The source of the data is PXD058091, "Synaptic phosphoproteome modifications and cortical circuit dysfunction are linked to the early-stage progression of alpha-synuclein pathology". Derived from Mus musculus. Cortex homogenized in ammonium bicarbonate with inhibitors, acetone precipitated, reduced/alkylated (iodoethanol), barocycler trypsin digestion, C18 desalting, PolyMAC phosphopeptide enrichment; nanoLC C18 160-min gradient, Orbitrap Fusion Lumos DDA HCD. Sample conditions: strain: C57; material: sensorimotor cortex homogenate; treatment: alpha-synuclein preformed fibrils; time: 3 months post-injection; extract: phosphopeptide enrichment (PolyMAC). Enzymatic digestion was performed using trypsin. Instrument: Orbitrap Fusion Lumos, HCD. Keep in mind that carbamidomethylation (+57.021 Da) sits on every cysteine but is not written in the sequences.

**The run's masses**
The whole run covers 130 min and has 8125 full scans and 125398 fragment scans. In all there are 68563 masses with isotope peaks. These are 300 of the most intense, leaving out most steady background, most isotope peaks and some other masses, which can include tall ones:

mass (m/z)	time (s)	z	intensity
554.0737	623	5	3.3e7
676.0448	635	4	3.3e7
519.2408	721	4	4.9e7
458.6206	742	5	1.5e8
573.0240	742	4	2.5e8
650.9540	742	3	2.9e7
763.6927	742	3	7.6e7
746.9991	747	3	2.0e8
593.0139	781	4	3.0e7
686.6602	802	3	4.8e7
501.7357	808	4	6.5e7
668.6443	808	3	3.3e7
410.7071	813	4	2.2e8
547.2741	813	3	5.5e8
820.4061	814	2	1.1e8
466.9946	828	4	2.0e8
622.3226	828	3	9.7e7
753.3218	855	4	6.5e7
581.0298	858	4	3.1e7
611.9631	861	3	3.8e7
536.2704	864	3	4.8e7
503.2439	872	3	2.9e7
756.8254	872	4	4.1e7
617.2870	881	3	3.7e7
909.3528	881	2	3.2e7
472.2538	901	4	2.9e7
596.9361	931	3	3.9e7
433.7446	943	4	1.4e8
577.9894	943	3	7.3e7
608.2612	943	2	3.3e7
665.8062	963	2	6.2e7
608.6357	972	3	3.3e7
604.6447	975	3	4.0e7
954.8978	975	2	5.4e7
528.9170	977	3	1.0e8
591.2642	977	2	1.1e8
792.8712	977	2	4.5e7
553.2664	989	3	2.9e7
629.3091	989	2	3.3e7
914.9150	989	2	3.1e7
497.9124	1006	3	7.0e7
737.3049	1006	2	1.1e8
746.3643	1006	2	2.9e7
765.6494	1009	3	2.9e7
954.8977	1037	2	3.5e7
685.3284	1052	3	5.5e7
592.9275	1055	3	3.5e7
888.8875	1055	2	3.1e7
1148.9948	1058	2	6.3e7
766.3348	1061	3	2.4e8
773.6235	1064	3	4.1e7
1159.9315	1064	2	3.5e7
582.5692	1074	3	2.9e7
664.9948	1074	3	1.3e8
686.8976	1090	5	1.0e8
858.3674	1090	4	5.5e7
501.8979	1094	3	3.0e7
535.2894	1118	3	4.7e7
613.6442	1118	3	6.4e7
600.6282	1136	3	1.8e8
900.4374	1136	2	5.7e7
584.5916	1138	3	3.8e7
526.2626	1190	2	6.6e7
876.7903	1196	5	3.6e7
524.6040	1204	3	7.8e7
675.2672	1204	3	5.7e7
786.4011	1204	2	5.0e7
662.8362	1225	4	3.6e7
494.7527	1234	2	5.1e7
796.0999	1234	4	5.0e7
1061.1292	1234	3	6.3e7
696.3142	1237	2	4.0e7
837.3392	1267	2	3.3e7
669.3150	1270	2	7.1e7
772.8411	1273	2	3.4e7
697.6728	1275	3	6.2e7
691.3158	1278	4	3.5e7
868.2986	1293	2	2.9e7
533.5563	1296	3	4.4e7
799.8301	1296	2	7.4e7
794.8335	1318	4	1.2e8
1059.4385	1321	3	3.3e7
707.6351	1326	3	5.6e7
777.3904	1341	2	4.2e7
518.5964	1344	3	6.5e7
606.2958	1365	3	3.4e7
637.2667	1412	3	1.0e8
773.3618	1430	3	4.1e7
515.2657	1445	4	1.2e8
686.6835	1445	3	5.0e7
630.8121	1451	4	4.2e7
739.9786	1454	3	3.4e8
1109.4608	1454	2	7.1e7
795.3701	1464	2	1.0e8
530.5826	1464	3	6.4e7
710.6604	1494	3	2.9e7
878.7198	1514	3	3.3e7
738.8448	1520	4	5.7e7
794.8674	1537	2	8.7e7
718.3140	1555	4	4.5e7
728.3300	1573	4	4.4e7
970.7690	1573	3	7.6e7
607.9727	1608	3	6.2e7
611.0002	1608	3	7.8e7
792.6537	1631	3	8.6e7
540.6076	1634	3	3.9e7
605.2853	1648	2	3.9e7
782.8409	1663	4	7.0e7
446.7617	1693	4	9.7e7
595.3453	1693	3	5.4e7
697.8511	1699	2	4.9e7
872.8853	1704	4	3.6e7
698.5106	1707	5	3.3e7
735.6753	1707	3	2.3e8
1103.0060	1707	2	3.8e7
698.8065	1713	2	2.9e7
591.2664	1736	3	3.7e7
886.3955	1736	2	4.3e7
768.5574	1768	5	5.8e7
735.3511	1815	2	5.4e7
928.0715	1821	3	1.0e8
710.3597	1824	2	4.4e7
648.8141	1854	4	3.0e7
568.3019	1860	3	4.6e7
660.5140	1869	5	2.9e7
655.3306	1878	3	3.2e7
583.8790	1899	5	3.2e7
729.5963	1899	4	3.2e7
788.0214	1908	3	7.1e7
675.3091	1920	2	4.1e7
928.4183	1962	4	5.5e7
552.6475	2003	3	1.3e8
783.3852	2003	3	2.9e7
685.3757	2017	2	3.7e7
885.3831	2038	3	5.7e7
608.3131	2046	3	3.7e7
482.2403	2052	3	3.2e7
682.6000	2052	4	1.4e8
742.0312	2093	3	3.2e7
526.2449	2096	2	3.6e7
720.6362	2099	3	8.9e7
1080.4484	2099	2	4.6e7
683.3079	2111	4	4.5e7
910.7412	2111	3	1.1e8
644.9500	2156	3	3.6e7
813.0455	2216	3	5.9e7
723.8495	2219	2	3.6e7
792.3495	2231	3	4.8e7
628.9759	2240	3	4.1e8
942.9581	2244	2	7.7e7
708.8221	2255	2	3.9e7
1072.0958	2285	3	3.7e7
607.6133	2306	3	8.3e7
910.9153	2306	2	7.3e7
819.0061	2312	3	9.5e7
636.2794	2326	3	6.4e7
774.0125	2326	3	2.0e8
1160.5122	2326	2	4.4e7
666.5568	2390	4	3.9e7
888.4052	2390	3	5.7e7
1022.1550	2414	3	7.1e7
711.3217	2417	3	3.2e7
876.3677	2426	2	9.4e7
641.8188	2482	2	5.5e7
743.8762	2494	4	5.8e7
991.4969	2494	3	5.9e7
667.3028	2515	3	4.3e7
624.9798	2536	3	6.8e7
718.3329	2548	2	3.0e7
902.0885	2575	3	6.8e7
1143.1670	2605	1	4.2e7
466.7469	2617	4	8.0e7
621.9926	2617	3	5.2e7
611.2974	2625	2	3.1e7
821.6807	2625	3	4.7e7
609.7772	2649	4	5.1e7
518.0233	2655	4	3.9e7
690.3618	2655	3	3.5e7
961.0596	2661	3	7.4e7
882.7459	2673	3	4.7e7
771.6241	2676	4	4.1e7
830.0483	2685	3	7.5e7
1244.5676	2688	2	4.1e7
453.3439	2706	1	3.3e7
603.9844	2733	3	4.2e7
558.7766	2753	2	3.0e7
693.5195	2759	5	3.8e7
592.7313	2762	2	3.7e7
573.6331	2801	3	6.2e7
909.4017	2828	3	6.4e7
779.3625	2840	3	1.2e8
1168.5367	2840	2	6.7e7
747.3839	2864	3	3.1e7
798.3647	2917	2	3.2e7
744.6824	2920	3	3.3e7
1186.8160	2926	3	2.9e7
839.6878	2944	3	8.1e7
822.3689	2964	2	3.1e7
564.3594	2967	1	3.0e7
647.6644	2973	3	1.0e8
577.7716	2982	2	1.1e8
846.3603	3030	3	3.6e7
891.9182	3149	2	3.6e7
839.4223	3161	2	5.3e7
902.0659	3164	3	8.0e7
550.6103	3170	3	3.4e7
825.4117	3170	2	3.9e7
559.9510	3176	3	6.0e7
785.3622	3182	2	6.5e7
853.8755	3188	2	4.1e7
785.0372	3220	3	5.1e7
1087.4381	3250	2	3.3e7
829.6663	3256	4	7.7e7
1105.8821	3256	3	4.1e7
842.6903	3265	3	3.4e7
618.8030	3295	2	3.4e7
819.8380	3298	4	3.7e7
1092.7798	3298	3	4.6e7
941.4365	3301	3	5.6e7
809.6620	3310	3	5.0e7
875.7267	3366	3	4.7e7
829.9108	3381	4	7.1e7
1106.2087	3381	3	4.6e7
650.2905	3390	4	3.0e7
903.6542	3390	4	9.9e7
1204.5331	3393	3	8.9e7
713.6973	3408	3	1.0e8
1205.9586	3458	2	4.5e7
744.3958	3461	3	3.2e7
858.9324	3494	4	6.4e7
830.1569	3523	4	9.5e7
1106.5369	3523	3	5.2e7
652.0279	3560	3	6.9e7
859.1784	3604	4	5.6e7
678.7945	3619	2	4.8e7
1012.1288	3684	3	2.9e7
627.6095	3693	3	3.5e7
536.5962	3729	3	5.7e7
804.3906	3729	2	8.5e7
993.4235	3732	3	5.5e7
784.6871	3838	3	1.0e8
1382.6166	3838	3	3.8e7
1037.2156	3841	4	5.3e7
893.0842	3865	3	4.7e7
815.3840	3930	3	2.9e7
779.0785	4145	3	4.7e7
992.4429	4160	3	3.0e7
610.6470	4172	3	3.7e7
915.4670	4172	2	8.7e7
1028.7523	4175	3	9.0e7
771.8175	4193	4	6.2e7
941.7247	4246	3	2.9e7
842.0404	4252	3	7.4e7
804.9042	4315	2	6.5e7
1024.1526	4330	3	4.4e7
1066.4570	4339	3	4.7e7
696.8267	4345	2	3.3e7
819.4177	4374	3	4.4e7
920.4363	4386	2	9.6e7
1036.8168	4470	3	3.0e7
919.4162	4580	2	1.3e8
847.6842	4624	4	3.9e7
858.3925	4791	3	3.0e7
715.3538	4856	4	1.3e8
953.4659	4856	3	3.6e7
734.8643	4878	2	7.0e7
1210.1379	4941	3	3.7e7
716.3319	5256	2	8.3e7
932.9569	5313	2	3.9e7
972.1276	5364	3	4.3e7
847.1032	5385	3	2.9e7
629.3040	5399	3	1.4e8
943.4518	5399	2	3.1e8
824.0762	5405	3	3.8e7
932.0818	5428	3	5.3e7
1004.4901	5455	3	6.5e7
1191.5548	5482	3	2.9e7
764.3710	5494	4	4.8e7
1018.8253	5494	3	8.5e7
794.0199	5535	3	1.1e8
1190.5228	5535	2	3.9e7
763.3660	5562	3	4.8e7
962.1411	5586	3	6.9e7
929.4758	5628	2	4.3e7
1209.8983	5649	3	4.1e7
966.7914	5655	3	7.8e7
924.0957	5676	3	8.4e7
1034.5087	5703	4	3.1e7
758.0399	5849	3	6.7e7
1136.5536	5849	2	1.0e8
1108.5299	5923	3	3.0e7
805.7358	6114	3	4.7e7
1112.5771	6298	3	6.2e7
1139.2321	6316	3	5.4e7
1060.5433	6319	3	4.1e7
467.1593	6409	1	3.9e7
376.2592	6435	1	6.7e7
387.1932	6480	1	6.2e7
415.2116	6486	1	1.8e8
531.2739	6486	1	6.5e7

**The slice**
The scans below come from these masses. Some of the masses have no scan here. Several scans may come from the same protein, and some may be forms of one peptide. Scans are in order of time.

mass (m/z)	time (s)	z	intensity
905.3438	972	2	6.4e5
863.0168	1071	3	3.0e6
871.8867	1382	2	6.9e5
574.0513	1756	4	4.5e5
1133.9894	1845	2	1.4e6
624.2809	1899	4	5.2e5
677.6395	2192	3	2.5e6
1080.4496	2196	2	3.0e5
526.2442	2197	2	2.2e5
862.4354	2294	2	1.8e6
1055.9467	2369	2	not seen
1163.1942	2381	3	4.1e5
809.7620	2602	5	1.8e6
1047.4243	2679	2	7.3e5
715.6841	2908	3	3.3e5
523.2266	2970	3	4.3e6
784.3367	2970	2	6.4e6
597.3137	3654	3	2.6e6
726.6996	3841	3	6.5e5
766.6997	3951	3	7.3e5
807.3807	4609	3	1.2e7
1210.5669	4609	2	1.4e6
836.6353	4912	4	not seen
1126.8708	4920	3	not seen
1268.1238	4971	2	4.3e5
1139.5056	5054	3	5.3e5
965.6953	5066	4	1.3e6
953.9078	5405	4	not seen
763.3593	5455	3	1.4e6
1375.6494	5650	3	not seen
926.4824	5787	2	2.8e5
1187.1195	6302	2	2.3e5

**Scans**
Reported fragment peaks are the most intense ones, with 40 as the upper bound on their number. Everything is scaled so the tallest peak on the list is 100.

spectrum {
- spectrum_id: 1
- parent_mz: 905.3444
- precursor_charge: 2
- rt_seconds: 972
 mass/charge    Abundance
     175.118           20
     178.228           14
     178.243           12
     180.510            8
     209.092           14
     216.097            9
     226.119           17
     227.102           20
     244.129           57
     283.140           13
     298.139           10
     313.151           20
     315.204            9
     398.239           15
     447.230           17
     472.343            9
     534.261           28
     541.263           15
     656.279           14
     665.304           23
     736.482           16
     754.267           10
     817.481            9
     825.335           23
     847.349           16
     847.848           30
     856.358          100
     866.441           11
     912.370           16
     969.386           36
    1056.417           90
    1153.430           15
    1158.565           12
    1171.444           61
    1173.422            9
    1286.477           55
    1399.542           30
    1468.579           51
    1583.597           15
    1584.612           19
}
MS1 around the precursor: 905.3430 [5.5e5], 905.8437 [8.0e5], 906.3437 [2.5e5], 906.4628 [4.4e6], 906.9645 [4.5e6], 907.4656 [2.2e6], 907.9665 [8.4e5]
Best candidate: KDS(ph)LDDSGSCMSGSQR
Confidence: confident, 98%
Close rivals: none in contention
From: Alpha-1B adrenergic receptor (Adra1b, P97717)
Ions assigned:
ion	m/z
parent-H3PO4^2	856.358
y10	1056.417
y11	1171.444
b2	244.129
y12	1286.477
y14-H3PO4	1468.579
y9	969.386
y13	1399.542
y5	534.261
y7	825.335
y6	665.304
b2-NH3	227.102
b3-H3PO4	313.151
y1	175.118
y15-H3PO4 13C	1584.612
y4	447.230
b2-H2O	226.119
y8	912.370
y11-H2O	1153.430
b5-H3PO4	541.263
y15-H3PO4	1583.597
b6-H3PO4	656.279
b6	754.267
int. SQ	216.097

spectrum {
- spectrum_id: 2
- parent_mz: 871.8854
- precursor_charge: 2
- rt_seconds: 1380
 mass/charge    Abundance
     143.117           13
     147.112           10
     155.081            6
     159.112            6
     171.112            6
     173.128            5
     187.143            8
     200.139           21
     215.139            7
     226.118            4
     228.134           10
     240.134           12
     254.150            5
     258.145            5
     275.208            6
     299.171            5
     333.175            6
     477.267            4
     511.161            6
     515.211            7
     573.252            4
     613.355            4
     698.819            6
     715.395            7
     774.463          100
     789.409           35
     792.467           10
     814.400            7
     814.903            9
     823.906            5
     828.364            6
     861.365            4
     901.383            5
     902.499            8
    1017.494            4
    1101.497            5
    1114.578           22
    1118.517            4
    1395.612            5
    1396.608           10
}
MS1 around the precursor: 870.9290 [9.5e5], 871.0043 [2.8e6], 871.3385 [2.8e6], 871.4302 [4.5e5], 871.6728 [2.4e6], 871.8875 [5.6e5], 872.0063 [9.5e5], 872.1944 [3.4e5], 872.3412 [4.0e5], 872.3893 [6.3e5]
Best candidate: LTS(ph)SCPDLPSQSDKK
Confidence: tentative, 55%
Close rivals: LTSS(ph)CPDLPSQSDKK (tentative, 40%)
The peaks do not settle the modification site.
From: Syntaxin-17 (Stx17, Q9D0I4)
Ions assigned (top candidate):
ion	m/z
y7	789.409
y10	1114.578
y1	147.112
a2	187.143
y8	902.499
b2	215.139
int. PSQSD	515.211
y2	275.208
y4	477.267

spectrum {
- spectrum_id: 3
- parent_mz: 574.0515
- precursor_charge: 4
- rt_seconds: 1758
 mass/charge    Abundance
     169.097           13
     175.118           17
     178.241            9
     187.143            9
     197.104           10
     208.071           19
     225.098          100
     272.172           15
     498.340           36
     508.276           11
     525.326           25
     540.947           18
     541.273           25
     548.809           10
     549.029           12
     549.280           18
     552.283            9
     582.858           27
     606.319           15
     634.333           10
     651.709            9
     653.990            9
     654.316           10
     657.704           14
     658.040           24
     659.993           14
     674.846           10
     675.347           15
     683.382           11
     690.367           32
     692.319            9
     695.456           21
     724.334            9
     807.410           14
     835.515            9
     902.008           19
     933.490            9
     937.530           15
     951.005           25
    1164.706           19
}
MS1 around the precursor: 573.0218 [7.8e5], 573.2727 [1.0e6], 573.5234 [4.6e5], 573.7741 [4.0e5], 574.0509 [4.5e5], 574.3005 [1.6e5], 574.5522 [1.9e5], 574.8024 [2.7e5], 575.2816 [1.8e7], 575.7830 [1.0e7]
Best candidate: SHPASASAPRS(ph)PPAATTKPLLR
Confidence: tentative, 55%
Close rivals: SHPASAS(ph)APRSPPAATTKPLLR (doubtful, 15%); SHPAS(ph)ASAPRSPPAATTKPLLR (doubtful, 5%); SHPASASAPRSPPAATT(ph)KPLLR (doubtful, 5%)
The peaks do not settle the modification site.
From: Membrane progesterone receptor epsilon (Paqr9, Q6TCG2)
Ions assigned (top candidate):
ion	m/z
b2	225.098
y4	498.340
y20^3	690.367
y11^2	582.858
y10-H2O^2	525.326
y18^2	951.005
y18-H3PO4^2	902.008
y11	1164.706
y1	175.118
y19-H3PO4^2	937.530
int. PA	169.097
a2	197.104
y18^3	634.333

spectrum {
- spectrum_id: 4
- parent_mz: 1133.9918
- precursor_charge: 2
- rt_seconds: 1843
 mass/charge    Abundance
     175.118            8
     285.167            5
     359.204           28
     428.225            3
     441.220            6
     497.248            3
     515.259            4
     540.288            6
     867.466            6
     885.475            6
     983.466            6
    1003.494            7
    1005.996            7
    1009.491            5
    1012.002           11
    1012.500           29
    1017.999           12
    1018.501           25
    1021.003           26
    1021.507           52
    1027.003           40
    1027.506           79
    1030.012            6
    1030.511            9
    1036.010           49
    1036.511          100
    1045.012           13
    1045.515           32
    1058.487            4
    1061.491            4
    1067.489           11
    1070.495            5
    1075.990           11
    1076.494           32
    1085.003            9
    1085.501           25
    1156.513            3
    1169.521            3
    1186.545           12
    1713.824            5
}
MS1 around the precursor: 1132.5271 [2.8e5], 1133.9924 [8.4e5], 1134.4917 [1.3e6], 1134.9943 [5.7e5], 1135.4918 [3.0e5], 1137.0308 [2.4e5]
Best candidate: RQSS(ph)VTSQSQDVASLSS(ph)PSR
Confidence: tentative, 45%
Close rivals: RQS(ph)SVTSQSQDVASLSS(ph)PSR (doubtful, 25%)
The peaks do not settle the modification site.
From: Calcium-transporting ATPase (Atp2b2, S4R1C4), if the peptide is right
Ions assigned (top candidate):
ion	m/z
y3	359.204
b11-H3PO4	1186.545
parent-H3PO4^2	1085.003
y1	175.118
b4-H3PO4	441.220
b5-H3PO4	540.288
y9	983.466
y9-H3PO4	885.475
b2	285.167
y5-H3PO4	515.259
y4-H3PO4	428.225

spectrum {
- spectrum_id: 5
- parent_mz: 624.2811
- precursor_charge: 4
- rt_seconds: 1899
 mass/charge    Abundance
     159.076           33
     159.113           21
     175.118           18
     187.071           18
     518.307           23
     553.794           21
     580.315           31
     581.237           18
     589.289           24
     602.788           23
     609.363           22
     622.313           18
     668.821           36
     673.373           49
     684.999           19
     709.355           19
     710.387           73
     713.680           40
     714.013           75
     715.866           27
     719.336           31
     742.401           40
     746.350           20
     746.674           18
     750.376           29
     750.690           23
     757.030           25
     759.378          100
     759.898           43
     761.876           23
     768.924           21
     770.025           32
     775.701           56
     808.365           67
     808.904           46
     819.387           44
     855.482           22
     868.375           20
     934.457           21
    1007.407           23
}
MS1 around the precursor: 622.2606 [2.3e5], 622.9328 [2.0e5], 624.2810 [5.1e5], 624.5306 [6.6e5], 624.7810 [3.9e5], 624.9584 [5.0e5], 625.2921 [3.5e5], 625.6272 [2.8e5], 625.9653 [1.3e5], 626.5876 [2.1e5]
Best candidate: AGESANTKDSVDDNHLS(ph)PSRWK
Confidence: fairly confident, 85%
Close rivals: none in contention
From: Potassium voltage-gated channel subfamily B member 2 (Kcnb2, A6H8H5)
Ions assigned:
ion	m/z
b8	759.378
y21^3	808.365
y5	673.373
y14-H3PO4^2	819.387
y6-H3PO4	742.401
y11-H3PO4^2	668.821
y9^2	602.788
y13-H3PO4^2	761.876
y7-H3PO4	855.482
y9-H3PO4^2	553.794
y19^3	746.350
y14^2	868.375

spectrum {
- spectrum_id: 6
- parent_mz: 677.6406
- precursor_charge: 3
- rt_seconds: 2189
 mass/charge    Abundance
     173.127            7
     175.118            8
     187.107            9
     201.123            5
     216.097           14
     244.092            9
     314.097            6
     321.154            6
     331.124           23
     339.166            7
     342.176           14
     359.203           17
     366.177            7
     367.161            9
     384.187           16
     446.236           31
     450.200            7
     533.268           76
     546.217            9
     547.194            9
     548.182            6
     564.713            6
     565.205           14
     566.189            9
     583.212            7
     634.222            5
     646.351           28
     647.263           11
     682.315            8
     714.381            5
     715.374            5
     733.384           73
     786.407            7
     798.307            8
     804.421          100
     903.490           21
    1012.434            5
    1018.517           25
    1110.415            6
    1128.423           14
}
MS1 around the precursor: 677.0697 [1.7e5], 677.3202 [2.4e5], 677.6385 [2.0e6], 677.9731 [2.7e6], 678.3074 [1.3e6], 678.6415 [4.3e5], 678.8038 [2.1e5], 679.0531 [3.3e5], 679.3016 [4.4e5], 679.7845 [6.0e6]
Best candidate: QSS(ph)VTSQSQDVASLSSPSR
Confidence: leaning, 80%
Close rivals: QS(ph)SVTSQSQDVASLSSPSR (doubtful, 10%)
The peaks do not settle the modification site.
From: Calcium-transporting ATPase (Atp2b2, S4R1C4)
Ions assigned (top candidate):
ion	m/z
y8	804.421
y5	533.268
y7	733.384
y4	446.236
y6	646.351
y10	1018.517
int. SQD	331.124
y9	903.490
y3	359.203
b4-H3PO4	384.187
b2	216.097
y3-NH3	342.176
b10	1128.423
b5-H2O	565.205
b5-NH3	566.189
int. QD	244.092
y1	175.118
b7	798.307
y8-H2O	786.407
b5	583.212
int. VT-CO	173.127
b10-H2O	1110.415
y7-H2O	715.374
int. VT	201.123

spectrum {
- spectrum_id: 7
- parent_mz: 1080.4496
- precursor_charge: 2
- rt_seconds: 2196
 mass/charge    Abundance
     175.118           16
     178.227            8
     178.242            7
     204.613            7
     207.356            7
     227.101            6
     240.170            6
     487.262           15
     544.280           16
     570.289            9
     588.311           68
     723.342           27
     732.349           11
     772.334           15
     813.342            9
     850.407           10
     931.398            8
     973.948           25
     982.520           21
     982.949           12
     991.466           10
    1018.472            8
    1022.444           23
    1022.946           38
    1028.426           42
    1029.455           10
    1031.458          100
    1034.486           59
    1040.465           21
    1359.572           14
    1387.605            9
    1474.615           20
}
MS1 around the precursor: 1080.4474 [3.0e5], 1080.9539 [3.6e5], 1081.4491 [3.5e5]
Best candidate: DSGLEDGRES(ph)PSFDTPSQR
Confidence: fairly confident, 90%
Close rivals: none in contention
From: Sodium-driven chloride bicarbonate exchanger (Slc4a10, Q5DTL9)
Ions assigned:
ion	m/z
parent-H3PO4^2	1031.458
y5	588.311
y9	1034.486
b10-H3PO4	1028.426
y18^2	1022.946
y13-H3PO4^2	723.342
y18-H3PO4^2	973.948
b14-H3PO4	1474.615
y1	175.118
y13^2	772.334
y4	487.262
b13-H3PO4	1359.572
y7	850.407
b8-NH3	813.342
y5-H2O	570.289

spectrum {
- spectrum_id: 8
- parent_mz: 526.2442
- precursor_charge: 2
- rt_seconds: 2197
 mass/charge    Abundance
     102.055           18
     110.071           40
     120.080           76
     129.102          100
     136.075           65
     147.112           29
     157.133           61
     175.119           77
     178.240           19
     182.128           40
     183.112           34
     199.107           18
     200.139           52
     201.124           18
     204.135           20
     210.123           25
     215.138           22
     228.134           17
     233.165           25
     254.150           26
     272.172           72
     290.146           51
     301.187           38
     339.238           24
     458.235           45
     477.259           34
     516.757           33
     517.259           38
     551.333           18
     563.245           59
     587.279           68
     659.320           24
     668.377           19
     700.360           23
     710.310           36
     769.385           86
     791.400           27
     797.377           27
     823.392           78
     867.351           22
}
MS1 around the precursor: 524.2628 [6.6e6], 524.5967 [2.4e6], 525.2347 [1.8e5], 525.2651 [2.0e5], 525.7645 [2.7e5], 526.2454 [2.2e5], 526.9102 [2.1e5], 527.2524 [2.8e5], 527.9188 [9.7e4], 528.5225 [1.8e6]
Best candidate: AIS(ph)LEGEPR
Confidence: confident, 99%
Close rivals: none in contention
From: Disks large homolog 2 (Dlg2, Q91XM9)
Ions assigned:
ion	m/z
y7-H3PO4	769.385
y1	175.119
y2	272.172
y5	587.279
a2	157.133
y4	458.235
parent-H3PO4^2	477.259
b3-H3PO4	254.150
y6	700.360
y7	867.351
imm E	102.055

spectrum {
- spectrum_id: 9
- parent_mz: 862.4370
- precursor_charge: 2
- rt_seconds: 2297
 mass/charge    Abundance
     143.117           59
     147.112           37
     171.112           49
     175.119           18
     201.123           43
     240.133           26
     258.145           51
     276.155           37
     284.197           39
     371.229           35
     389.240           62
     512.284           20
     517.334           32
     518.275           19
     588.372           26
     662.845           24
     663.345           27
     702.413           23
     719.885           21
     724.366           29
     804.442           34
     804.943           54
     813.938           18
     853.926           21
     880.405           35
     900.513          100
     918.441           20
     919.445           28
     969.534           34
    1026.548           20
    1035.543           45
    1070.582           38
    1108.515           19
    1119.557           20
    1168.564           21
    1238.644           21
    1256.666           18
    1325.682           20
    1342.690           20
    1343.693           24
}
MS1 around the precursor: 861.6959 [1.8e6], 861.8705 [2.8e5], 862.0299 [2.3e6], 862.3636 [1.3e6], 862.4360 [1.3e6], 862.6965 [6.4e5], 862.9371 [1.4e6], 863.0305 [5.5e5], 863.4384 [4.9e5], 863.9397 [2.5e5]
Best candidate: GLLSGQTS(ph)PTNAKLEK
Confidence: confident, 98%
Close rivals: none in contention
From: BLOC-1-related complex subunit 5 (Borcs5, Q9D920)
Ions assigned:
ion	m/z
y8	900.513
y3	389.240
a2	143.117
y2-H2O	258.145
b2	171.112
int. LS	201.123
b3	284.197
y10-H3PO4	1070.582
y2	276.155
y1	147.112
b4	371.229
y9-H3PO4	969.534
y4	517.334
y5	588.372
y13-H3PO4 13C	1343.693
y6	702.413
y10	1168.564
parent-NH3^2	853.926
y13-H3PO4	1342.690
int. PTNAK	512.284

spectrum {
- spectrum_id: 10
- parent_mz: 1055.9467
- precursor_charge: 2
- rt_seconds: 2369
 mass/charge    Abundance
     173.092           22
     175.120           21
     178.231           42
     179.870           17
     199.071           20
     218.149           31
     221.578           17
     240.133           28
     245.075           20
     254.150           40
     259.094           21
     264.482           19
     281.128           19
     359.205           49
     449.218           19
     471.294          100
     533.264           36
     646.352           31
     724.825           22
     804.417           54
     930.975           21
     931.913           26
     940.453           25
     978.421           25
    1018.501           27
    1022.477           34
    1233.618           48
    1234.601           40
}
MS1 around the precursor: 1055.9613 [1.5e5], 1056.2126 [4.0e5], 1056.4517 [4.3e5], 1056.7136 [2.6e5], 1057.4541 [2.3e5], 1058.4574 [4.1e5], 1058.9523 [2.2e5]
Best candidate: QSS(ph)VTS(ph)QSQDVASLSSPSR
Confidence: doubtful, 25%
Close rivals: QSSVT(ph)S(ph)QSQDVASLSSPSR (doubtful, 20%); QSS(ph)VT(ph)SQSQDVASLSSPSR (doubtful, 20%); QS(ph)SVT(ph)SQSQDVASLSSPSR (doubtful, 10%)
The peaks do not settle the modification site.
From: Calcium-transporting ATPase (Atp2b2, S4R1C4), if the peptide is right
Ions assigned (top candidate):
ion	m/z
y8	804.417
y3	359.205
y12	1233.618
y5	533.264
y6	646.352
y10	1018.501
y1	175.120
b2-NH3	199.071

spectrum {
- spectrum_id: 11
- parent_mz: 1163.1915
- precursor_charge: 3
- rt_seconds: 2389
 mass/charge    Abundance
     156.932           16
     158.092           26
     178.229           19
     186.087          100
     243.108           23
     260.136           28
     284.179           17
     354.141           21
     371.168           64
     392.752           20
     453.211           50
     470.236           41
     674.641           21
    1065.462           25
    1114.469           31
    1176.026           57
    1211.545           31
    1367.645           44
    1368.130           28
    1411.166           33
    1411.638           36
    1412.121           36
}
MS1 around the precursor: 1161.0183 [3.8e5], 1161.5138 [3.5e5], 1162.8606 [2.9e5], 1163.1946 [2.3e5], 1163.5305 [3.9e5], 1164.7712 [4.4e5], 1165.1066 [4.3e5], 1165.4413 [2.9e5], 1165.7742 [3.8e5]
Best candidate: NAGQVVSPQSAPACAENKN(deam)DVS(ph)RENSTVDFSK
Confidence: doubtful, 20%
Close rivals: NAGQVVSPQSAPACAEN(deam)KNDVS(ph)RENSTVDFSK (doubtful, 15%); NAGQVVSPQSAPACAENKNDVS(ph)REN(deam)STVDFSK (doubtful, 15%); NAGQVVS(ph)PQSAPACAENKNDVSRENSTVDFSK via the M+1 peak (doubtful, 10%)
From: Sodium-driven chloride bicarbonate exchanger (Slc4a10, Q5DTL9), if the peptide is right
Ions assigned (top candidate):
ion	m/z
b2	186.087
b4	371.168
y21-H3PO4^2	1176.026
b5-NH3	453.211
b14	1367.645
b5	470.236
y22-H3PO4^2	1211.545
a2	158.092
b3	243.108
b4-NH3	354.141

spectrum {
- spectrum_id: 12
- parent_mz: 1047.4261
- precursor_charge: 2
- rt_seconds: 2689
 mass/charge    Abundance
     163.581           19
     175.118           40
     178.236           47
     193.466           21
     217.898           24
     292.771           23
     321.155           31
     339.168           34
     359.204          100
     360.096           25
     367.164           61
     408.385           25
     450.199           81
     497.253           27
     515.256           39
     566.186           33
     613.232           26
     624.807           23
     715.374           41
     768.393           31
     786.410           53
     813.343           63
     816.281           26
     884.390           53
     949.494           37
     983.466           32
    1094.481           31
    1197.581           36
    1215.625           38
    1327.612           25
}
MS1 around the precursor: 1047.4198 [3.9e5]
Best candidate: (pyro)-QSS(ph)VTSQSQDVASLSS(ph)PSR
Confidence: tentative, 40%
Close rivals: (pyro)-QS(ph)SVTSQSQDVASLSS(ph)PSR (doubtful, 20%); (pyro)-QSSVT(ph)SQSQDVASLSS(ph)PSR (doubtful, 10%); (pyro)-QSSVTSQS(ph)QDVASLSS(ph)PSR (doubtful, 5%)
The peaks do not settle the modification site.
From: Calcium-transporting ATPase (Atp2b2, S4R1C4), if the peptide is right
Ions assigned (top candidate):
ion	m/z
y3	359.204
y7	813.343
b4-H3PO4	367.164
y8-H3PO4	786.410
y8	884.390
y7-H3PO4	715.374
y1	175.118
y5-H3PO4	515.256
b5	566.186
y9	983.466
y5	613.232

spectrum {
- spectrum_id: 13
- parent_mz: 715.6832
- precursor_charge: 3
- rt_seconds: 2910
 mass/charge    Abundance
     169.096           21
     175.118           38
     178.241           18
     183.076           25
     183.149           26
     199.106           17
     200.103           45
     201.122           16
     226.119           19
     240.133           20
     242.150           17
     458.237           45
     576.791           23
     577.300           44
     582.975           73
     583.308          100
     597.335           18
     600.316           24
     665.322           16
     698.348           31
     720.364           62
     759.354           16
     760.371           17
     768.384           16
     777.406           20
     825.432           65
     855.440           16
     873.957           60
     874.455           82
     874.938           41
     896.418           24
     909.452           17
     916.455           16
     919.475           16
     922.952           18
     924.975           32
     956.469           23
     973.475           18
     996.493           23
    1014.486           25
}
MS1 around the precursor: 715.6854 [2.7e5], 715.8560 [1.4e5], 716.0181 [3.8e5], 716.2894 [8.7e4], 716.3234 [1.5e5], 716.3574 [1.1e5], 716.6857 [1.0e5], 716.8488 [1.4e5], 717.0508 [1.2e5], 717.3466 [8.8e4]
Best candidate: AQTPPISSLPAS(ph)PSDEVGRR
Confidence: fairly confident, 85%
Close rivals: none in contention
From: HECT-type E3 ubiquitin transferase (Herc1, E9PZP8)
Ions assigned:
ion	m/z
y17-H3PO4^2 13C	874.455
y16-H3PO4^2	825.432
y14-H3PO4^2	720.364
y17-H3PO4^2	873.957
y8^2	458.237
b2	200.103
y1	175.118
b2-NH3	183.076
y11-H3PO4^2	576.791
y17^2	922.952
y18^2	973.475

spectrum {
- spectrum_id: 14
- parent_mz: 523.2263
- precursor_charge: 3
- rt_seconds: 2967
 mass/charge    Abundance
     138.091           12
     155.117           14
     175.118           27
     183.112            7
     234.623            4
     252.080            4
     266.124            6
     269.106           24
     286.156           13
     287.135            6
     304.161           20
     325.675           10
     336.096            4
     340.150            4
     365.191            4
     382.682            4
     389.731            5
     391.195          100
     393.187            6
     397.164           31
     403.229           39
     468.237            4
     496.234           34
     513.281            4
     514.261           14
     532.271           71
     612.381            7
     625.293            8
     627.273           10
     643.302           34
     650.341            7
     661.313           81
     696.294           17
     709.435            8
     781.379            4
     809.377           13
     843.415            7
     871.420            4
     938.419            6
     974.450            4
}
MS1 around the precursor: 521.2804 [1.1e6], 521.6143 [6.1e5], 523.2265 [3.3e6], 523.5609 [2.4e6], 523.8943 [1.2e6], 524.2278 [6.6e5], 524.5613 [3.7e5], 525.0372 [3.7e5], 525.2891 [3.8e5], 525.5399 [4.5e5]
Best candidate: MHQVMS(ph)IEEVER
Confidence: confident, 99%
Close rivals: none in contention
From: Charged multivesicular body protein 6 (Chmp6, P0C0A3)
Ions assigned:
ion	m/z
y5	661.313
y4	532.271
y3	403.229
y5-H2O	643.302
b4	496.234
b3	397.164
y1	175.118
b2	269.106
y2	304.161
b6-H3PO4	696.294
y4-H2O	514.261
b7-H3PO4	809.377
b5	627.273
y7-H3PO4	843.415
int. HQ	266.124
y2-NH3	287.135
b8-H3PO4	938.419
int. HQV	365.191
y8-H3PO4	974.450
a4	468.237

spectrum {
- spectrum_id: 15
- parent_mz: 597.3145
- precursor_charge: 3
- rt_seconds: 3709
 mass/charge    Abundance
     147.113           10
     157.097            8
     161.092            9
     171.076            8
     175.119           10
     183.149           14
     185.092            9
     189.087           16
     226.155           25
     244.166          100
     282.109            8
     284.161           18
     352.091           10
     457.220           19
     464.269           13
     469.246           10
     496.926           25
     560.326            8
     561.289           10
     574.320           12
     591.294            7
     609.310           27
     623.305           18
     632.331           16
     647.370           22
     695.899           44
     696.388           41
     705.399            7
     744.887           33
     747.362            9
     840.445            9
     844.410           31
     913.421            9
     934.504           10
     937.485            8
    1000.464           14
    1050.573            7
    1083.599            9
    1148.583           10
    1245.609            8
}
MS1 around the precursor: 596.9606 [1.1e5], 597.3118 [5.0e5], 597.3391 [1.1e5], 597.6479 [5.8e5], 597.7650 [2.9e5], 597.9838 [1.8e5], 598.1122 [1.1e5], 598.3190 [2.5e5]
Best candidate: TSLPPISPGRYS(ph)PIPK
Confidence: tentative, 55%
Close rivals: TSLPPIS(ph)PGRYSPIPK (doubtful, 35%)
The peaks do not settle the modification site.
From: Disks large homolog 2 (Dlg2, Q91XM9)
Ions assigned (top candidate):
ion	m/z
y2	244.166
y13-H3PO4^2	695.899
b7	696.388
y13^2	744.887
y13^3	496.926
y2-H2O	226.155
y12-H3PO4^2	647.370
b3-H2O	284.161
b2	189.087
y1	147.113
int. SP	185.092
a2	161.092
y10-H3PO4	1083.599
int. SP-CO	157.097
b2-H2O	171.076
y10^2	591.294

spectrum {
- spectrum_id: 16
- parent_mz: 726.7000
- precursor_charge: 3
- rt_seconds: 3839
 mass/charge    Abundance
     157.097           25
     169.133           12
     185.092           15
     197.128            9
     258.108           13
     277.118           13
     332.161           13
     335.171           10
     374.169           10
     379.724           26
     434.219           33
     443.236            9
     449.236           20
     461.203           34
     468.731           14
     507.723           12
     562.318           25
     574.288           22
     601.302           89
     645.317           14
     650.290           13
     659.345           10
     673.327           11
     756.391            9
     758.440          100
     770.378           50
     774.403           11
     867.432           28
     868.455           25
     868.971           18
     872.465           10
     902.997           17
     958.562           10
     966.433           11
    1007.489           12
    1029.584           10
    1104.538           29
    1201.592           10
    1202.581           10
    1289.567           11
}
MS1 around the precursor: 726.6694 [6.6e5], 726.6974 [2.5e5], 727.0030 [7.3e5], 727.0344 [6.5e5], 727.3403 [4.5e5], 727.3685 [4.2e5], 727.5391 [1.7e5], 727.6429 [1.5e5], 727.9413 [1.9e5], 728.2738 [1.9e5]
Best candidate: SSTPS(ph)PERQVASIPVLSGGTK
Confidence: leaning, 75%
Close rivals: SST(ph)PSPERQVASIPVLSGGTK (doubtful, 5%)
The peaks do not settle the modification site.
From: Intermembrane lipid transfer protein VPS13C (Vps13c, Q8BX70), if the peptide is right
Ions assigned (top candidate):
ion	m/z
y8	758.440
y8^2	379.724
y6	562.318
y5	449.236
y18-H3PO4^2	902.997
b3-H2O	258.108
b20-H2O^2	1007.489
b12-H2O	1289.567
y10	958.562
y11	1029.584

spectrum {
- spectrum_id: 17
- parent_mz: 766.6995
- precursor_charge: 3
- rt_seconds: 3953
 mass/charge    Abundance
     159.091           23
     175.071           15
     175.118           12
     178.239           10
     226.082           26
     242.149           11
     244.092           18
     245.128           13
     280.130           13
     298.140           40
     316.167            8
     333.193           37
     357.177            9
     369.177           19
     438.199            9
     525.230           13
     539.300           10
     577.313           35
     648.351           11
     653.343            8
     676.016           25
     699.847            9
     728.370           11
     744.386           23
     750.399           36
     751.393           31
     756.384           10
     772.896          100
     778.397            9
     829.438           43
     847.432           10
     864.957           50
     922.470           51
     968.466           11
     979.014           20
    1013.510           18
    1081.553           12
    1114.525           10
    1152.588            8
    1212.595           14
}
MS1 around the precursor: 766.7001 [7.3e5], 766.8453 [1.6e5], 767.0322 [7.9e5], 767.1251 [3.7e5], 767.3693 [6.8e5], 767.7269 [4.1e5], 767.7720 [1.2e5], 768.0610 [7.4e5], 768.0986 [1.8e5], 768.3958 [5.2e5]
Best candidate: SSS(ph)LDALGPARKEEEAPFWK
Confidence: fairly confident, 95%
Close rivals: none in contention
From: Uncharacterized protein C1orf198 homolog (Q8C3W1)
Ions assigned:
ion	m/z
y13^2	772.896
y16^2	922.470
y15^2	864.957
y14^2	829.438
int. EAP	298.140
y2	333.193
y4	577.313
imm W	159.091
y12^2	744.386
y17^2	979.014
b3-H3PO4	244.092
b2	175.071
int. PF	245.128
int. EAP-H2O	280.130
int. ALG	242.149
y5	648.351
b4-H3PO4	357.177
y2-NH3	316.167

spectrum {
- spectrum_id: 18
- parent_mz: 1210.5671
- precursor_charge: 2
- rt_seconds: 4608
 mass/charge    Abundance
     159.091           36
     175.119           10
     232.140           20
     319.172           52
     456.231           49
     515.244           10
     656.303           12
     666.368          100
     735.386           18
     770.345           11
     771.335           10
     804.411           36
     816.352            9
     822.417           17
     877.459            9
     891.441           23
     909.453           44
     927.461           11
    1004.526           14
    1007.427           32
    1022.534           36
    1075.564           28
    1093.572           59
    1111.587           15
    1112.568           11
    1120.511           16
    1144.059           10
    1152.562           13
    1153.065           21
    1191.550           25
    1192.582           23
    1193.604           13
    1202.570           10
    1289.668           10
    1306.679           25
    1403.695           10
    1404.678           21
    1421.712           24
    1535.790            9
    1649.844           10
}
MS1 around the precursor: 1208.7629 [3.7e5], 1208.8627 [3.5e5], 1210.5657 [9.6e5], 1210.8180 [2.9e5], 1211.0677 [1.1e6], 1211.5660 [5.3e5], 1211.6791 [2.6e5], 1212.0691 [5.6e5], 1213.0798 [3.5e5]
Best candidate: LSWGTENLDNVALSSS(ph)PIHSGR
Confidence: confident, 98%
Close rivals: none in contention
From: Ankyrin 2, brain (Ank2, A0A1D5RLB2)
Ions assigned:
ion	m/z
y6	666.368
y11-H3PO4	1093.572
y3	319.172
y4	456.231
y9-H3PO4	909.453
y10-H3PO4	1022.534
imm W	159.091
y9	1007.427
y11	1191.550
y13-H3PO4	1306.679
y14-H3PO4	1421.712
y2	232.140
y7-H3PO4	735.386
y8-H3PO4	822.417
y10	1120.511
b6-H2O	656.303
b7-H2O	770.345
y1	175.119
b7-NH3	771.335

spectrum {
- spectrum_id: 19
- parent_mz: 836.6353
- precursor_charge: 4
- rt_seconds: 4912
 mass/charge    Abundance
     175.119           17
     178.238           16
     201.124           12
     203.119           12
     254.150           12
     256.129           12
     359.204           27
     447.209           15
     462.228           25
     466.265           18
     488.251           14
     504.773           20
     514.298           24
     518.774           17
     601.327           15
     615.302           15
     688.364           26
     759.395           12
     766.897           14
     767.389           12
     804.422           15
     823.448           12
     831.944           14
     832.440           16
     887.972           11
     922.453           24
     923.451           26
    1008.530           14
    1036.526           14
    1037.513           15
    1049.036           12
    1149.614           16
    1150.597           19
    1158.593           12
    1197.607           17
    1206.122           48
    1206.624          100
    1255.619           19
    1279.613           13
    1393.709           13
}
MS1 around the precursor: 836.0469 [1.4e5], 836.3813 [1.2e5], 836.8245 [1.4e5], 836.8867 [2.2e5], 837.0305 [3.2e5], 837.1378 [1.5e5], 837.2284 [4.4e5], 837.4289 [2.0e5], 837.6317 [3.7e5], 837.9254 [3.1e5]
Best candidate: VMGS(ph)PEKSDIYDVGAGQHLELDYASLEPSR
Confidence: leaning, 70%
Close rivals: VMGSPEKS(ph)DIYDVGAGQHLELDYASLEPSR (doubtful, 10%); VMGSPEKSDIY(ph)DVGAGQHLELDYASLEPSR (doubtful, 5%)
The peaks do not settle the modification site.
From: Intermembrane lipid transfer protein VPS13C (Vps13c, Q8BX70)
Ions assigned (top candidate):
ion	m/z
y3	359.204
y8 13C	923.451
y6	688.364
y8	922.453
y1	175.119
y5	601.327
y4	488.251
y11	1279.613
y7	759.395
a2	203.119

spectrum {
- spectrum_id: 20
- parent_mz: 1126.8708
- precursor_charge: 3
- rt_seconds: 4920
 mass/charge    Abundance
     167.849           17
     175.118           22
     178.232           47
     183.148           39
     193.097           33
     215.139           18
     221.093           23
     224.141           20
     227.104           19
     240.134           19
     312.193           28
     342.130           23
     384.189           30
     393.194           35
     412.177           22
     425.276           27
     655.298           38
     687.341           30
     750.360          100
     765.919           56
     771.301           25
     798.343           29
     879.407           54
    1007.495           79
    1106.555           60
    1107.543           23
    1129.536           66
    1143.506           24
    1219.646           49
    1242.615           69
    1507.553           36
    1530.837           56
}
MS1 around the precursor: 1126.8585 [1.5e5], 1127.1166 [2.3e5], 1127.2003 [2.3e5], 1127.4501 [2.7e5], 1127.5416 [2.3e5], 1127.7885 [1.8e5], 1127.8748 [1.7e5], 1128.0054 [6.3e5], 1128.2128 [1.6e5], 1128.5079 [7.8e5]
Best candidate: (pyro)-QSNVEDS(ph)PEKTCSIPIPTIIVKEPSTSSSGK
Confidence: tentative, 40%
Close rivals: (pyro)-QSNVEDSPEKTCS(ph)IPIPTIIVKEPSTSSSGK (doubtful, 15%); (pyro)-QSNVEDSPEKT(ph)CSIPIPTIIVKEPSTSSSGK (doubtful, 5%)
The peaks do not settle the modification site.
From: SH3 and multiple ankyrin repeat domains protein 2 (Shank2, Q80Z38), if the peptide is right
Ions assigned (top candidate):
ion	m/z
y8	750.360
y10	1007.495
y11	1106.555
y15	1530.837
y15^2	765.919
y9	879.407
y12	1219.646
b13-H2O	1507.553
a4	384.189
int. IPTI	425.276
b4	412.177
int. TI	215.139

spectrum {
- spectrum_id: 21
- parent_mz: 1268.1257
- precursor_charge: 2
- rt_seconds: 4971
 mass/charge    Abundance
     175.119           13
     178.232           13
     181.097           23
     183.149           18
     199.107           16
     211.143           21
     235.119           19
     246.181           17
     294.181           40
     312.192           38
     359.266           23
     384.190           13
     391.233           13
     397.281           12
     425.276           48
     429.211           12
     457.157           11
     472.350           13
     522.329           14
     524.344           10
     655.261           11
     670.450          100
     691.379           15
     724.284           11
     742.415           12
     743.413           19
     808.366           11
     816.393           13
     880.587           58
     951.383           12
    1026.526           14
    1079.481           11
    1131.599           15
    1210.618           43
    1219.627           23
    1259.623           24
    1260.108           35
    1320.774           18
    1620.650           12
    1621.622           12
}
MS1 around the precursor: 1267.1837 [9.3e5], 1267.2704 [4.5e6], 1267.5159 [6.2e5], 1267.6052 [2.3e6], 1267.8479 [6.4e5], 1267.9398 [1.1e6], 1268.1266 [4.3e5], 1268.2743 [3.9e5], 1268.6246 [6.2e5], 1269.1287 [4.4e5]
Best candidate: QSNVEDSPEKTCS(ph)IPIPTIIVK
Confidence: tentative, 55%
Close rivals: QSNVEDSPEKT(ph)CSIPIPTIIVK (doubtful, 25%); QSNVEDS(ph)PEKTCSIPIPTIIVK (doubtful, 5%)
The peaks do not settle the modification site.
From: SH3 and multiple ankyrin repeat domains protein 2 (Shank2, Q80Z38)
Ions assigned (top candidate):
ion	m/z
y6	670.450
y8	880.587
int. IPTI	425.276
int. IPT-H2O	294.181
int. IPT	312.192
parent-NH3^2	1259.623
y3	359.266
y2	246.181
int. PIPTI	522.329
y4	472.350
b4	429.211
int. PTIIV	524.344

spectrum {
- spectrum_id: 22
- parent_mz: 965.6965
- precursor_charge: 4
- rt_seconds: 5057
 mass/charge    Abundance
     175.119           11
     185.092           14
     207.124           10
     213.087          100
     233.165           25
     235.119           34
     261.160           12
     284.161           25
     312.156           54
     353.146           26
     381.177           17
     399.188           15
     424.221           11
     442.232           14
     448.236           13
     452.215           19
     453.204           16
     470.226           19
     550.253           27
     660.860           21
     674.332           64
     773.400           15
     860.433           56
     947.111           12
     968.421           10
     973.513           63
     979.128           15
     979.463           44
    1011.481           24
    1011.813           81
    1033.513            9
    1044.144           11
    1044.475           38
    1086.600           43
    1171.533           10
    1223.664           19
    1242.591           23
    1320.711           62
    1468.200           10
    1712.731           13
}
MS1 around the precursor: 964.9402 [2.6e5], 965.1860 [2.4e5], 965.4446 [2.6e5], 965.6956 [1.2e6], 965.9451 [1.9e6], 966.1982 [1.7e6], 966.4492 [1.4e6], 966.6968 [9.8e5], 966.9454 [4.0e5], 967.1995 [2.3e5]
Best candidate: FLPDVS(ph)APPPEEPHSDSEGAGSGAQPHLLSVPELCR
Confidence: doubtful, 25%
Close rivals: FLPDVSAPPPEEPHSDS(ph)EGAGSGAQPHLLSVPELCR (doubtful, 25%); FLPDVSAPPPEEPHS(ph)DSEGAGSGAQPHLLSVPELCR (doubtful, 20%); FLPDVSAPPPEEPHSDSEGAGS(ph)GAQPHLLSVPELCR (doubtful, 15%)
The peaks do not settle the modification site.
From: Reticulophagy regulator 2 (Retreg2, Q6NS82)
Ions assigned (top candidate):
ion	m/z
y5	674.332
y8	973.513
y11	1320.711
y7	860.433
int. PDV	312.156
y9	1086.600
int. PPPEE	550.253
a2	233.165
int. SVP	284.161
y24-NH3^2	1242.591
y11^2	660.860
y10	1223.664
y6	773.400
y3	448.236
b2	261.160
y1	175.119
y28-H2O^2	1468.200

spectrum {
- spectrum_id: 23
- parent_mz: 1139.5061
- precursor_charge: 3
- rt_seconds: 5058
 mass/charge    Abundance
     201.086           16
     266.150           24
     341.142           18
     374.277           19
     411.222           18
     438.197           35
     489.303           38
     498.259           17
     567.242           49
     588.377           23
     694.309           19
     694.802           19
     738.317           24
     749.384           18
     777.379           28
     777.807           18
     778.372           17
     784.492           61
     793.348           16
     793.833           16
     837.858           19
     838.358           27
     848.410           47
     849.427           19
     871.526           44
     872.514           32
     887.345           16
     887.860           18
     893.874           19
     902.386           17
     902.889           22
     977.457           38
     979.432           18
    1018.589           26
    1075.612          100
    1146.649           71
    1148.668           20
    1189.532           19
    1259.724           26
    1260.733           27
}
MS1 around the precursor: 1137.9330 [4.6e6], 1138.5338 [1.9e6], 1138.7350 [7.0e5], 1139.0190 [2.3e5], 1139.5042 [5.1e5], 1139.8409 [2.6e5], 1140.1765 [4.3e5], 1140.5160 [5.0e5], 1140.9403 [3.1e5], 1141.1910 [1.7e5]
Best candidate: SAPPAGDEPLAETES(ph)ES(ph)EAELAGFSPVVDVKK
Confidence: tentative, 60%
Close rivals: SAPPAGDEPLAET(ph)ESES(ph)EAELAGFSPVVDVKK (doubtful, 10%); SAPPAGDEPLAET(ph)ES(ph)ESEAELAGFSPVVDVKK (doubtful, 5%); S(ph)APPAGDEPLAETESES(ph)EAELAGFSPVVDVKK (doubtful, 5%)
The peaks do not settle the modification site.
From: Reticulophagy regulator 2 (Retreg2, Q6NS82), if the peptide is right
Ions assigned (top candidate):
ion	m/z
y10	1075.612
y11	1146.649
y7	784.492
int. PPAGDE	567.242
y8	871.526
y4	489.303
y18-H3PO4^2	977.457
int. PPAGD	438.197
y12 13C	1260.733
y9	1018.589
y12	1259.724
int. APP	266.150
y5	588.377
y3	374.277
int. EPLA	411.222

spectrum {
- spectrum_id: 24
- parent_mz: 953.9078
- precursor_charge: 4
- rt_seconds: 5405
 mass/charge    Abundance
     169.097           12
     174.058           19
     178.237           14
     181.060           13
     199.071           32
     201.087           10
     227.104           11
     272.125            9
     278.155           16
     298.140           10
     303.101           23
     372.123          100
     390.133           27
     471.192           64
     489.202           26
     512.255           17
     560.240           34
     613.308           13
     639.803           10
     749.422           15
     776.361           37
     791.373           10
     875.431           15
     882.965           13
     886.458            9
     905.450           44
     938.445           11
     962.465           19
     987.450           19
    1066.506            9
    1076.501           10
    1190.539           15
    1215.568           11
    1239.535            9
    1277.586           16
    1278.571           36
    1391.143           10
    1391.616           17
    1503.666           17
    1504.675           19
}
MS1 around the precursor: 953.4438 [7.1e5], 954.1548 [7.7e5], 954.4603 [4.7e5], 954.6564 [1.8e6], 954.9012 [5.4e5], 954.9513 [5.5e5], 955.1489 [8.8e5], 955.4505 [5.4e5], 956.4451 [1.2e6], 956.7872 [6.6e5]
Best candidate: (ac)-MESVAAESSPALENEHFQET(ph)PESNNSVYTSFMK
Confidence: tentative, 55%
Close rivals: (ac)-MESVAAESS(ph)PALENEHFQETPESNNSVYTSFMK (doubtful, 35%); (ac)-MESVAAES(ph)SPALENEHFQETPESNNSVYTSFMK (doubtful, 10%)
The peaks do not settle the modification site.
From: 5'-AMP-activated protein kinase subunit gamma-1 (Prkag1, O54950)
Ions assigned (top candidate):
ion	m/z
b3-H2O	372.123
b4-H2O	471.192
y6	776.361
b5	560.240
b3	390.133
b4	489.202
b2	303.101
y13 13C	1504.675
b1	174.058
y8	962.465
y4	512.255
y23^2	1391.616
y13	1503.666
y11	1277.586
y2	278.155
y7	875.431
y10	1190.539
y5	613.308
int. PA	169.097
int. PE	227.104
b12	1215.568
y24-H3PO4^2	1391.143
int. AE	201.087
y9	1076.501
int. AAE	272.125

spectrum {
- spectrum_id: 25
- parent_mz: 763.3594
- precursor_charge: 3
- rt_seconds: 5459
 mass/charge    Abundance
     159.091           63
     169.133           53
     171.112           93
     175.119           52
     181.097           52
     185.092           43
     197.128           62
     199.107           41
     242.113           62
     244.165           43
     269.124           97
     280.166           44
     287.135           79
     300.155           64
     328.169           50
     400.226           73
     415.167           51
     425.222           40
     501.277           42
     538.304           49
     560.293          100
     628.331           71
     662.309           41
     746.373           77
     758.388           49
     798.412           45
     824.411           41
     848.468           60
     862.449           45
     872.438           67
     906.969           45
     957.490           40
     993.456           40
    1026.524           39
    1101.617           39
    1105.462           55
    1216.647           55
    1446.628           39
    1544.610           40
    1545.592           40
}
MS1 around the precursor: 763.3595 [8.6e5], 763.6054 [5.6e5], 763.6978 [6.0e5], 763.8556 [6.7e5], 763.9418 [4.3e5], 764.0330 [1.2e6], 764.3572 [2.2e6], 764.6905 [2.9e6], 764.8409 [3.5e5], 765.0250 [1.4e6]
Best candidate: YGDILHVINASDDEWWQAR
Confidence: fairly confident, 90%
Close rivals: none in contention
From: Disks large homolog 2 (Dlg2, Q91XM9) (or a close relative)
Ions assigned:
ion	m/z
y4	560.293
y5	746.373
imm W	159.091
y8	1105.462
y1	175.119
b7	798.412

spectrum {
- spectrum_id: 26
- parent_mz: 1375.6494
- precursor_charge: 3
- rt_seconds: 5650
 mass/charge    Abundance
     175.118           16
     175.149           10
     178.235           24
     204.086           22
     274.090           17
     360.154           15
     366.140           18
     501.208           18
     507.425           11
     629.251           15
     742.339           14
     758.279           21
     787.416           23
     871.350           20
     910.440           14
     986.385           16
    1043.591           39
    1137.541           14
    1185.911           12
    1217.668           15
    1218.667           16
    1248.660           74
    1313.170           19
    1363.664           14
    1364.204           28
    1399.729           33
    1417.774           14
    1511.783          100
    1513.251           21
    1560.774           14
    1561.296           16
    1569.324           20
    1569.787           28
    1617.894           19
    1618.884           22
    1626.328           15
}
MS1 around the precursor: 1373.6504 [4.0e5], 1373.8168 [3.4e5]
Best candidate: S(ph)SQGSSMEIDPQATEPGQLRPDDSLTVSSPFAAAIAGAVR via the M+1 peak
Confidence: doubtful, 15%
Close rivals: SSQGSS(ph)MEIDPQATEPGQLRPDDSLTVSSPFAAAIAGAVR via the M+1 peak (doubtful, 15%); SSQGS(ph)SMEIDPQATEPGQLRPDDSLTVSSPFAAAIAGAVR via the M+1 peak (doubtful, 15%); SS(ph)QGSSMEIDPQATEPGQLRPDDSLTVSSPFAAAIAGAVR via the M+1 peak (doubtful, 10%)
The peaks do not settle the modification site.
From: SH3 and multiple ankyrin repeat domains protein 2 (Shank2, Q80Z38), if the peptide is right
Ions assigned (top candidate):
ion	m/z
y30^2	1511.783
y25^2	1248.660
y11	1043.591
y17 13C	1618.884
y31^2	1569.324
y26^2	1313.170
y17	1617.894
y13 13C	1218.667
y1	175.118
y13	1217.668
y31-NH3^2	1560.774
y15	1417.774

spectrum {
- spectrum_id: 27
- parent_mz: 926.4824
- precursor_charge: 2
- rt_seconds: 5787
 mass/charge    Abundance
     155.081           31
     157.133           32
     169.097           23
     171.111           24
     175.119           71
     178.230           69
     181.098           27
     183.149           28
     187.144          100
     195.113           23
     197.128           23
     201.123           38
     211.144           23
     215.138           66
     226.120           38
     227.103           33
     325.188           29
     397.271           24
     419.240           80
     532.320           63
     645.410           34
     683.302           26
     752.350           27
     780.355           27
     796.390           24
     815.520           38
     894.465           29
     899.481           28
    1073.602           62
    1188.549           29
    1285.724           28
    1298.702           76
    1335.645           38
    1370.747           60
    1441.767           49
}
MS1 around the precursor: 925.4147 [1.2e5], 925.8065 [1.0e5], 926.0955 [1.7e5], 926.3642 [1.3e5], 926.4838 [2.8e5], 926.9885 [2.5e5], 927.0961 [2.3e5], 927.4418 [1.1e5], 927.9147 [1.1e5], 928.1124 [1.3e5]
Best candidate: TIVAAGS(ph)VEEAVILPFR
Confidence: confident, 99%
Close rivals: none in contention
From: SH3 and multiple ankyrin repeat domains protein 2 (Shank2, Q80Z38)
Ions assigned:
ion	m/z
a2	187.144
y3	419.240
y12-H3PO4	1298.702
y1	175.119
b2	215.138
y4	532.320
y9	1073.602
y7	815.520
y5	645.410
int. LP-CO	183.149
int. LP	211.144
b2-H2O	197.128

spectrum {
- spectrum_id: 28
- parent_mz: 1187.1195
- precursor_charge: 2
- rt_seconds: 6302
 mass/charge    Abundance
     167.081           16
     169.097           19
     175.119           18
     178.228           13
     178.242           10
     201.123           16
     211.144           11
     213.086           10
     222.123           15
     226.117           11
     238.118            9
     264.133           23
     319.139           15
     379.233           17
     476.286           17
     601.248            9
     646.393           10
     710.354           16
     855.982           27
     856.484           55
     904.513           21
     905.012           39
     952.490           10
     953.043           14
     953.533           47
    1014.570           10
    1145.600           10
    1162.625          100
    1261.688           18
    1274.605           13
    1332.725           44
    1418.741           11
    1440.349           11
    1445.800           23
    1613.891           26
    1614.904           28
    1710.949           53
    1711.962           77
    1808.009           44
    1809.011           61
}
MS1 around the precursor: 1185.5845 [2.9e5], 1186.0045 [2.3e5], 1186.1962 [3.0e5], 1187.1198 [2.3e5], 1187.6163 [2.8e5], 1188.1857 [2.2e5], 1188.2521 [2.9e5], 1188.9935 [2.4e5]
Best candidate: LSTS(ph)PPPPAIAVPLLEMGFSLR
Confidence: tentative, 60%
Close rivals: LST(ph)SPPPPAIAVPLLEMGFSLR (doubtful, 35%)
The peaks do not settle the modification site.
From: HECT-type E3 ubiquitin transferase (Herc1, E9PZP8)
Ions assigned (top candidate):
ion	m/z
y10	1162.625
y16 13C	1711.962
y17 13C	1809.011
y16^2 13C	856.484
y16	1710.949
y12	1332.725
y17	1808.009
y17^2 13C	905.012
y15 13C	1614.904
y16^2	855.982
y15	1613.891
y13	1445.800
y17^2	904.513
int. PA	169.097
y11	1261.688
y1	175.119
int. PPPAI	476.286
int. PPAI	379.233
b2	201.123
y6	710.354
y18^2	953.043
int. PL	211.144
y8	952.490
b11-H3PO4	1014.570
y10-NH3	1145.600

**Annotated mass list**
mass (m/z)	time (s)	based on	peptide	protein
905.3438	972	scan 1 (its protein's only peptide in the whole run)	KDS(ph)LDDSGSCMSGSQR	Adra1b (rests on one peptide)
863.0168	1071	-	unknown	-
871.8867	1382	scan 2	LTS(ph)SCPDLPSQSDKK (site uncertain)	Stx17
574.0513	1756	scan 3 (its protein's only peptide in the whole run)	SHPASASAPRS(ph)PPAATTKPLLR (site uncertain)	Paqr9 (rests on one peptide)
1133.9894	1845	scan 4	RQSS(ph)VTSQSQDVASLSS(ph)PSR (only a guess)	Atp2b2, if the peptide is right
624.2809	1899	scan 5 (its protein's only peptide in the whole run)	AGESANTKDSVDDNHLS(ph)PSRWK	Kcnb2 (rests on one peptide)
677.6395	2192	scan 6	QSS(ph)VTSQSQDVASLSSPSR (site uncertain)	Atp2b2
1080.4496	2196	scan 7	DSGLEDGRES(ph)PSFDTPSQR	Slc4a10
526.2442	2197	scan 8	AIS(ph)LEGEPR	Dlg2
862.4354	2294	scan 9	GLLSGQTS(ph)PTNAKLEK	Borcs5
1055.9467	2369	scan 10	QSS(ph)VTS(ph)QSQDVASLSSPSR (only a guess)	Atp2b2, if the peptide is right
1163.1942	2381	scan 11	NAGQVVSPQSAPACAENKN(deam)DVS(ph)RENSTVDFSK (only a guess)	Slc4a10, if the peptide is right
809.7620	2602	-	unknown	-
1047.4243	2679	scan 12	(pyro)-QSS(ph)VTSQSQDVASLSS(ph)PSR (only a guess)	Atp2b2, if the peptide is right
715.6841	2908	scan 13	AQTPPISSLPAS(ph)PSDEVGRR	Herc1
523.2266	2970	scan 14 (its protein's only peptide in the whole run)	MHQVMS(ph)IEEVER	Chmp6 (rests on one peptide)
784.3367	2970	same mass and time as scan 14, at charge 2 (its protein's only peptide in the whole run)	MHQVMS(ph)IEEVER	Chmp6 (rests on one peptide)
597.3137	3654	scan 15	TSLPPISPGRYS(ph)PIPK (site uncertain)	Dlg2
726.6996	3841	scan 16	SSTPS(ph)PERQVASIPVLSGGTK (uncertain)	Vps13c, if the peptide is right
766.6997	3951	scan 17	SSS(ph)LDALGPARKEEEAPFWK	Uncharacterized protein C1orf198 homolog (Q8C3W1)
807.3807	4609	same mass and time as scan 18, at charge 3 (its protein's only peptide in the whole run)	LSWGTENLDNVALSSS(ph)PIHSGR	Ank2 (rests on one peptide)
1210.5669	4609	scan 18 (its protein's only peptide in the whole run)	LSWGTENLDNVALSSS(ph)PIHSGR	Ank2 (rests on one peptide)
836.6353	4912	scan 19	VMGS(ph)PEKSDIYDVGAGQHLELDYASLEPSR (site uncertain)	Vps13c
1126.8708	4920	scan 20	(pyro)-QSNVEDS(ph)PEKTCSIPIPTIIVKEPSTSSSGK (only a guess)	Shank2, if the peptide is right
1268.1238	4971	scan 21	QSNVEDSPEKTCS(ph)IPIPTIIVK (site uncertain)	Shank2
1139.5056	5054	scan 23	SAPPAGDEPLAETES(ph)ES(ph)EAELAGFSPVVDVKK (uncertain)	Retreg2, if the peptide is right
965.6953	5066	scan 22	FLPDVS(ph)APPPEEPHSDSEGAGSGAQPHLLSVPELCR (site uncertain)	Retreg2
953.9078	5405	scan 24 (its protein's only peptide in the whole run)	(ac)-MESVAAESSPALENEHFQET(ph)PESNNSVYTSFMK (site uncertain)	Prkag1 (rests on one peptide)
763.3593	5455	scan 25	YGDILHVINASDDEWWQAR	Dlg2 (or a close relative)
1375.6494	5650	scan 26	S(ph)SQGSSMEIDPQATEPGQLRPDDSLTVSSPFAAAIAGAVR via the M+1 peak (only a guess)	Shank2, if the peptide is right
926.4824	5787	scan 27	TIVAAGS(ph)VEEAVILPFR	Shank2
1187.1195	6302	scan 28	LSTS(ph)PPPPAIAVPLLEMGFSLR (site uncertain)	Herc1

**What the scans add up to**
- Scans 8, 15 and 25: 3 peptides of Disks large homolog 2 (Dlg2, Q91XM9). These scans cover residues 317-332, 412-420 and 564-582 of its 852 residues. 1 of the peptides could also come from a close relative.
- Scans 13 and 28: 2 peptides of HECT-type E3 ubiquitin transferase (Herc1, E9PZP8). These scans cover residues 2697-2716 and 2742-2763 of its 4859 residues.
- Scans 21 and 27: 2 peptides of SH3 and multiple ankyrin repeat domains protein 2 (Shank2, Q80Z38). These scans cover residues 642-663 and 999-1015 of its 1476 residues. Scans 20 and 26 may belong here too.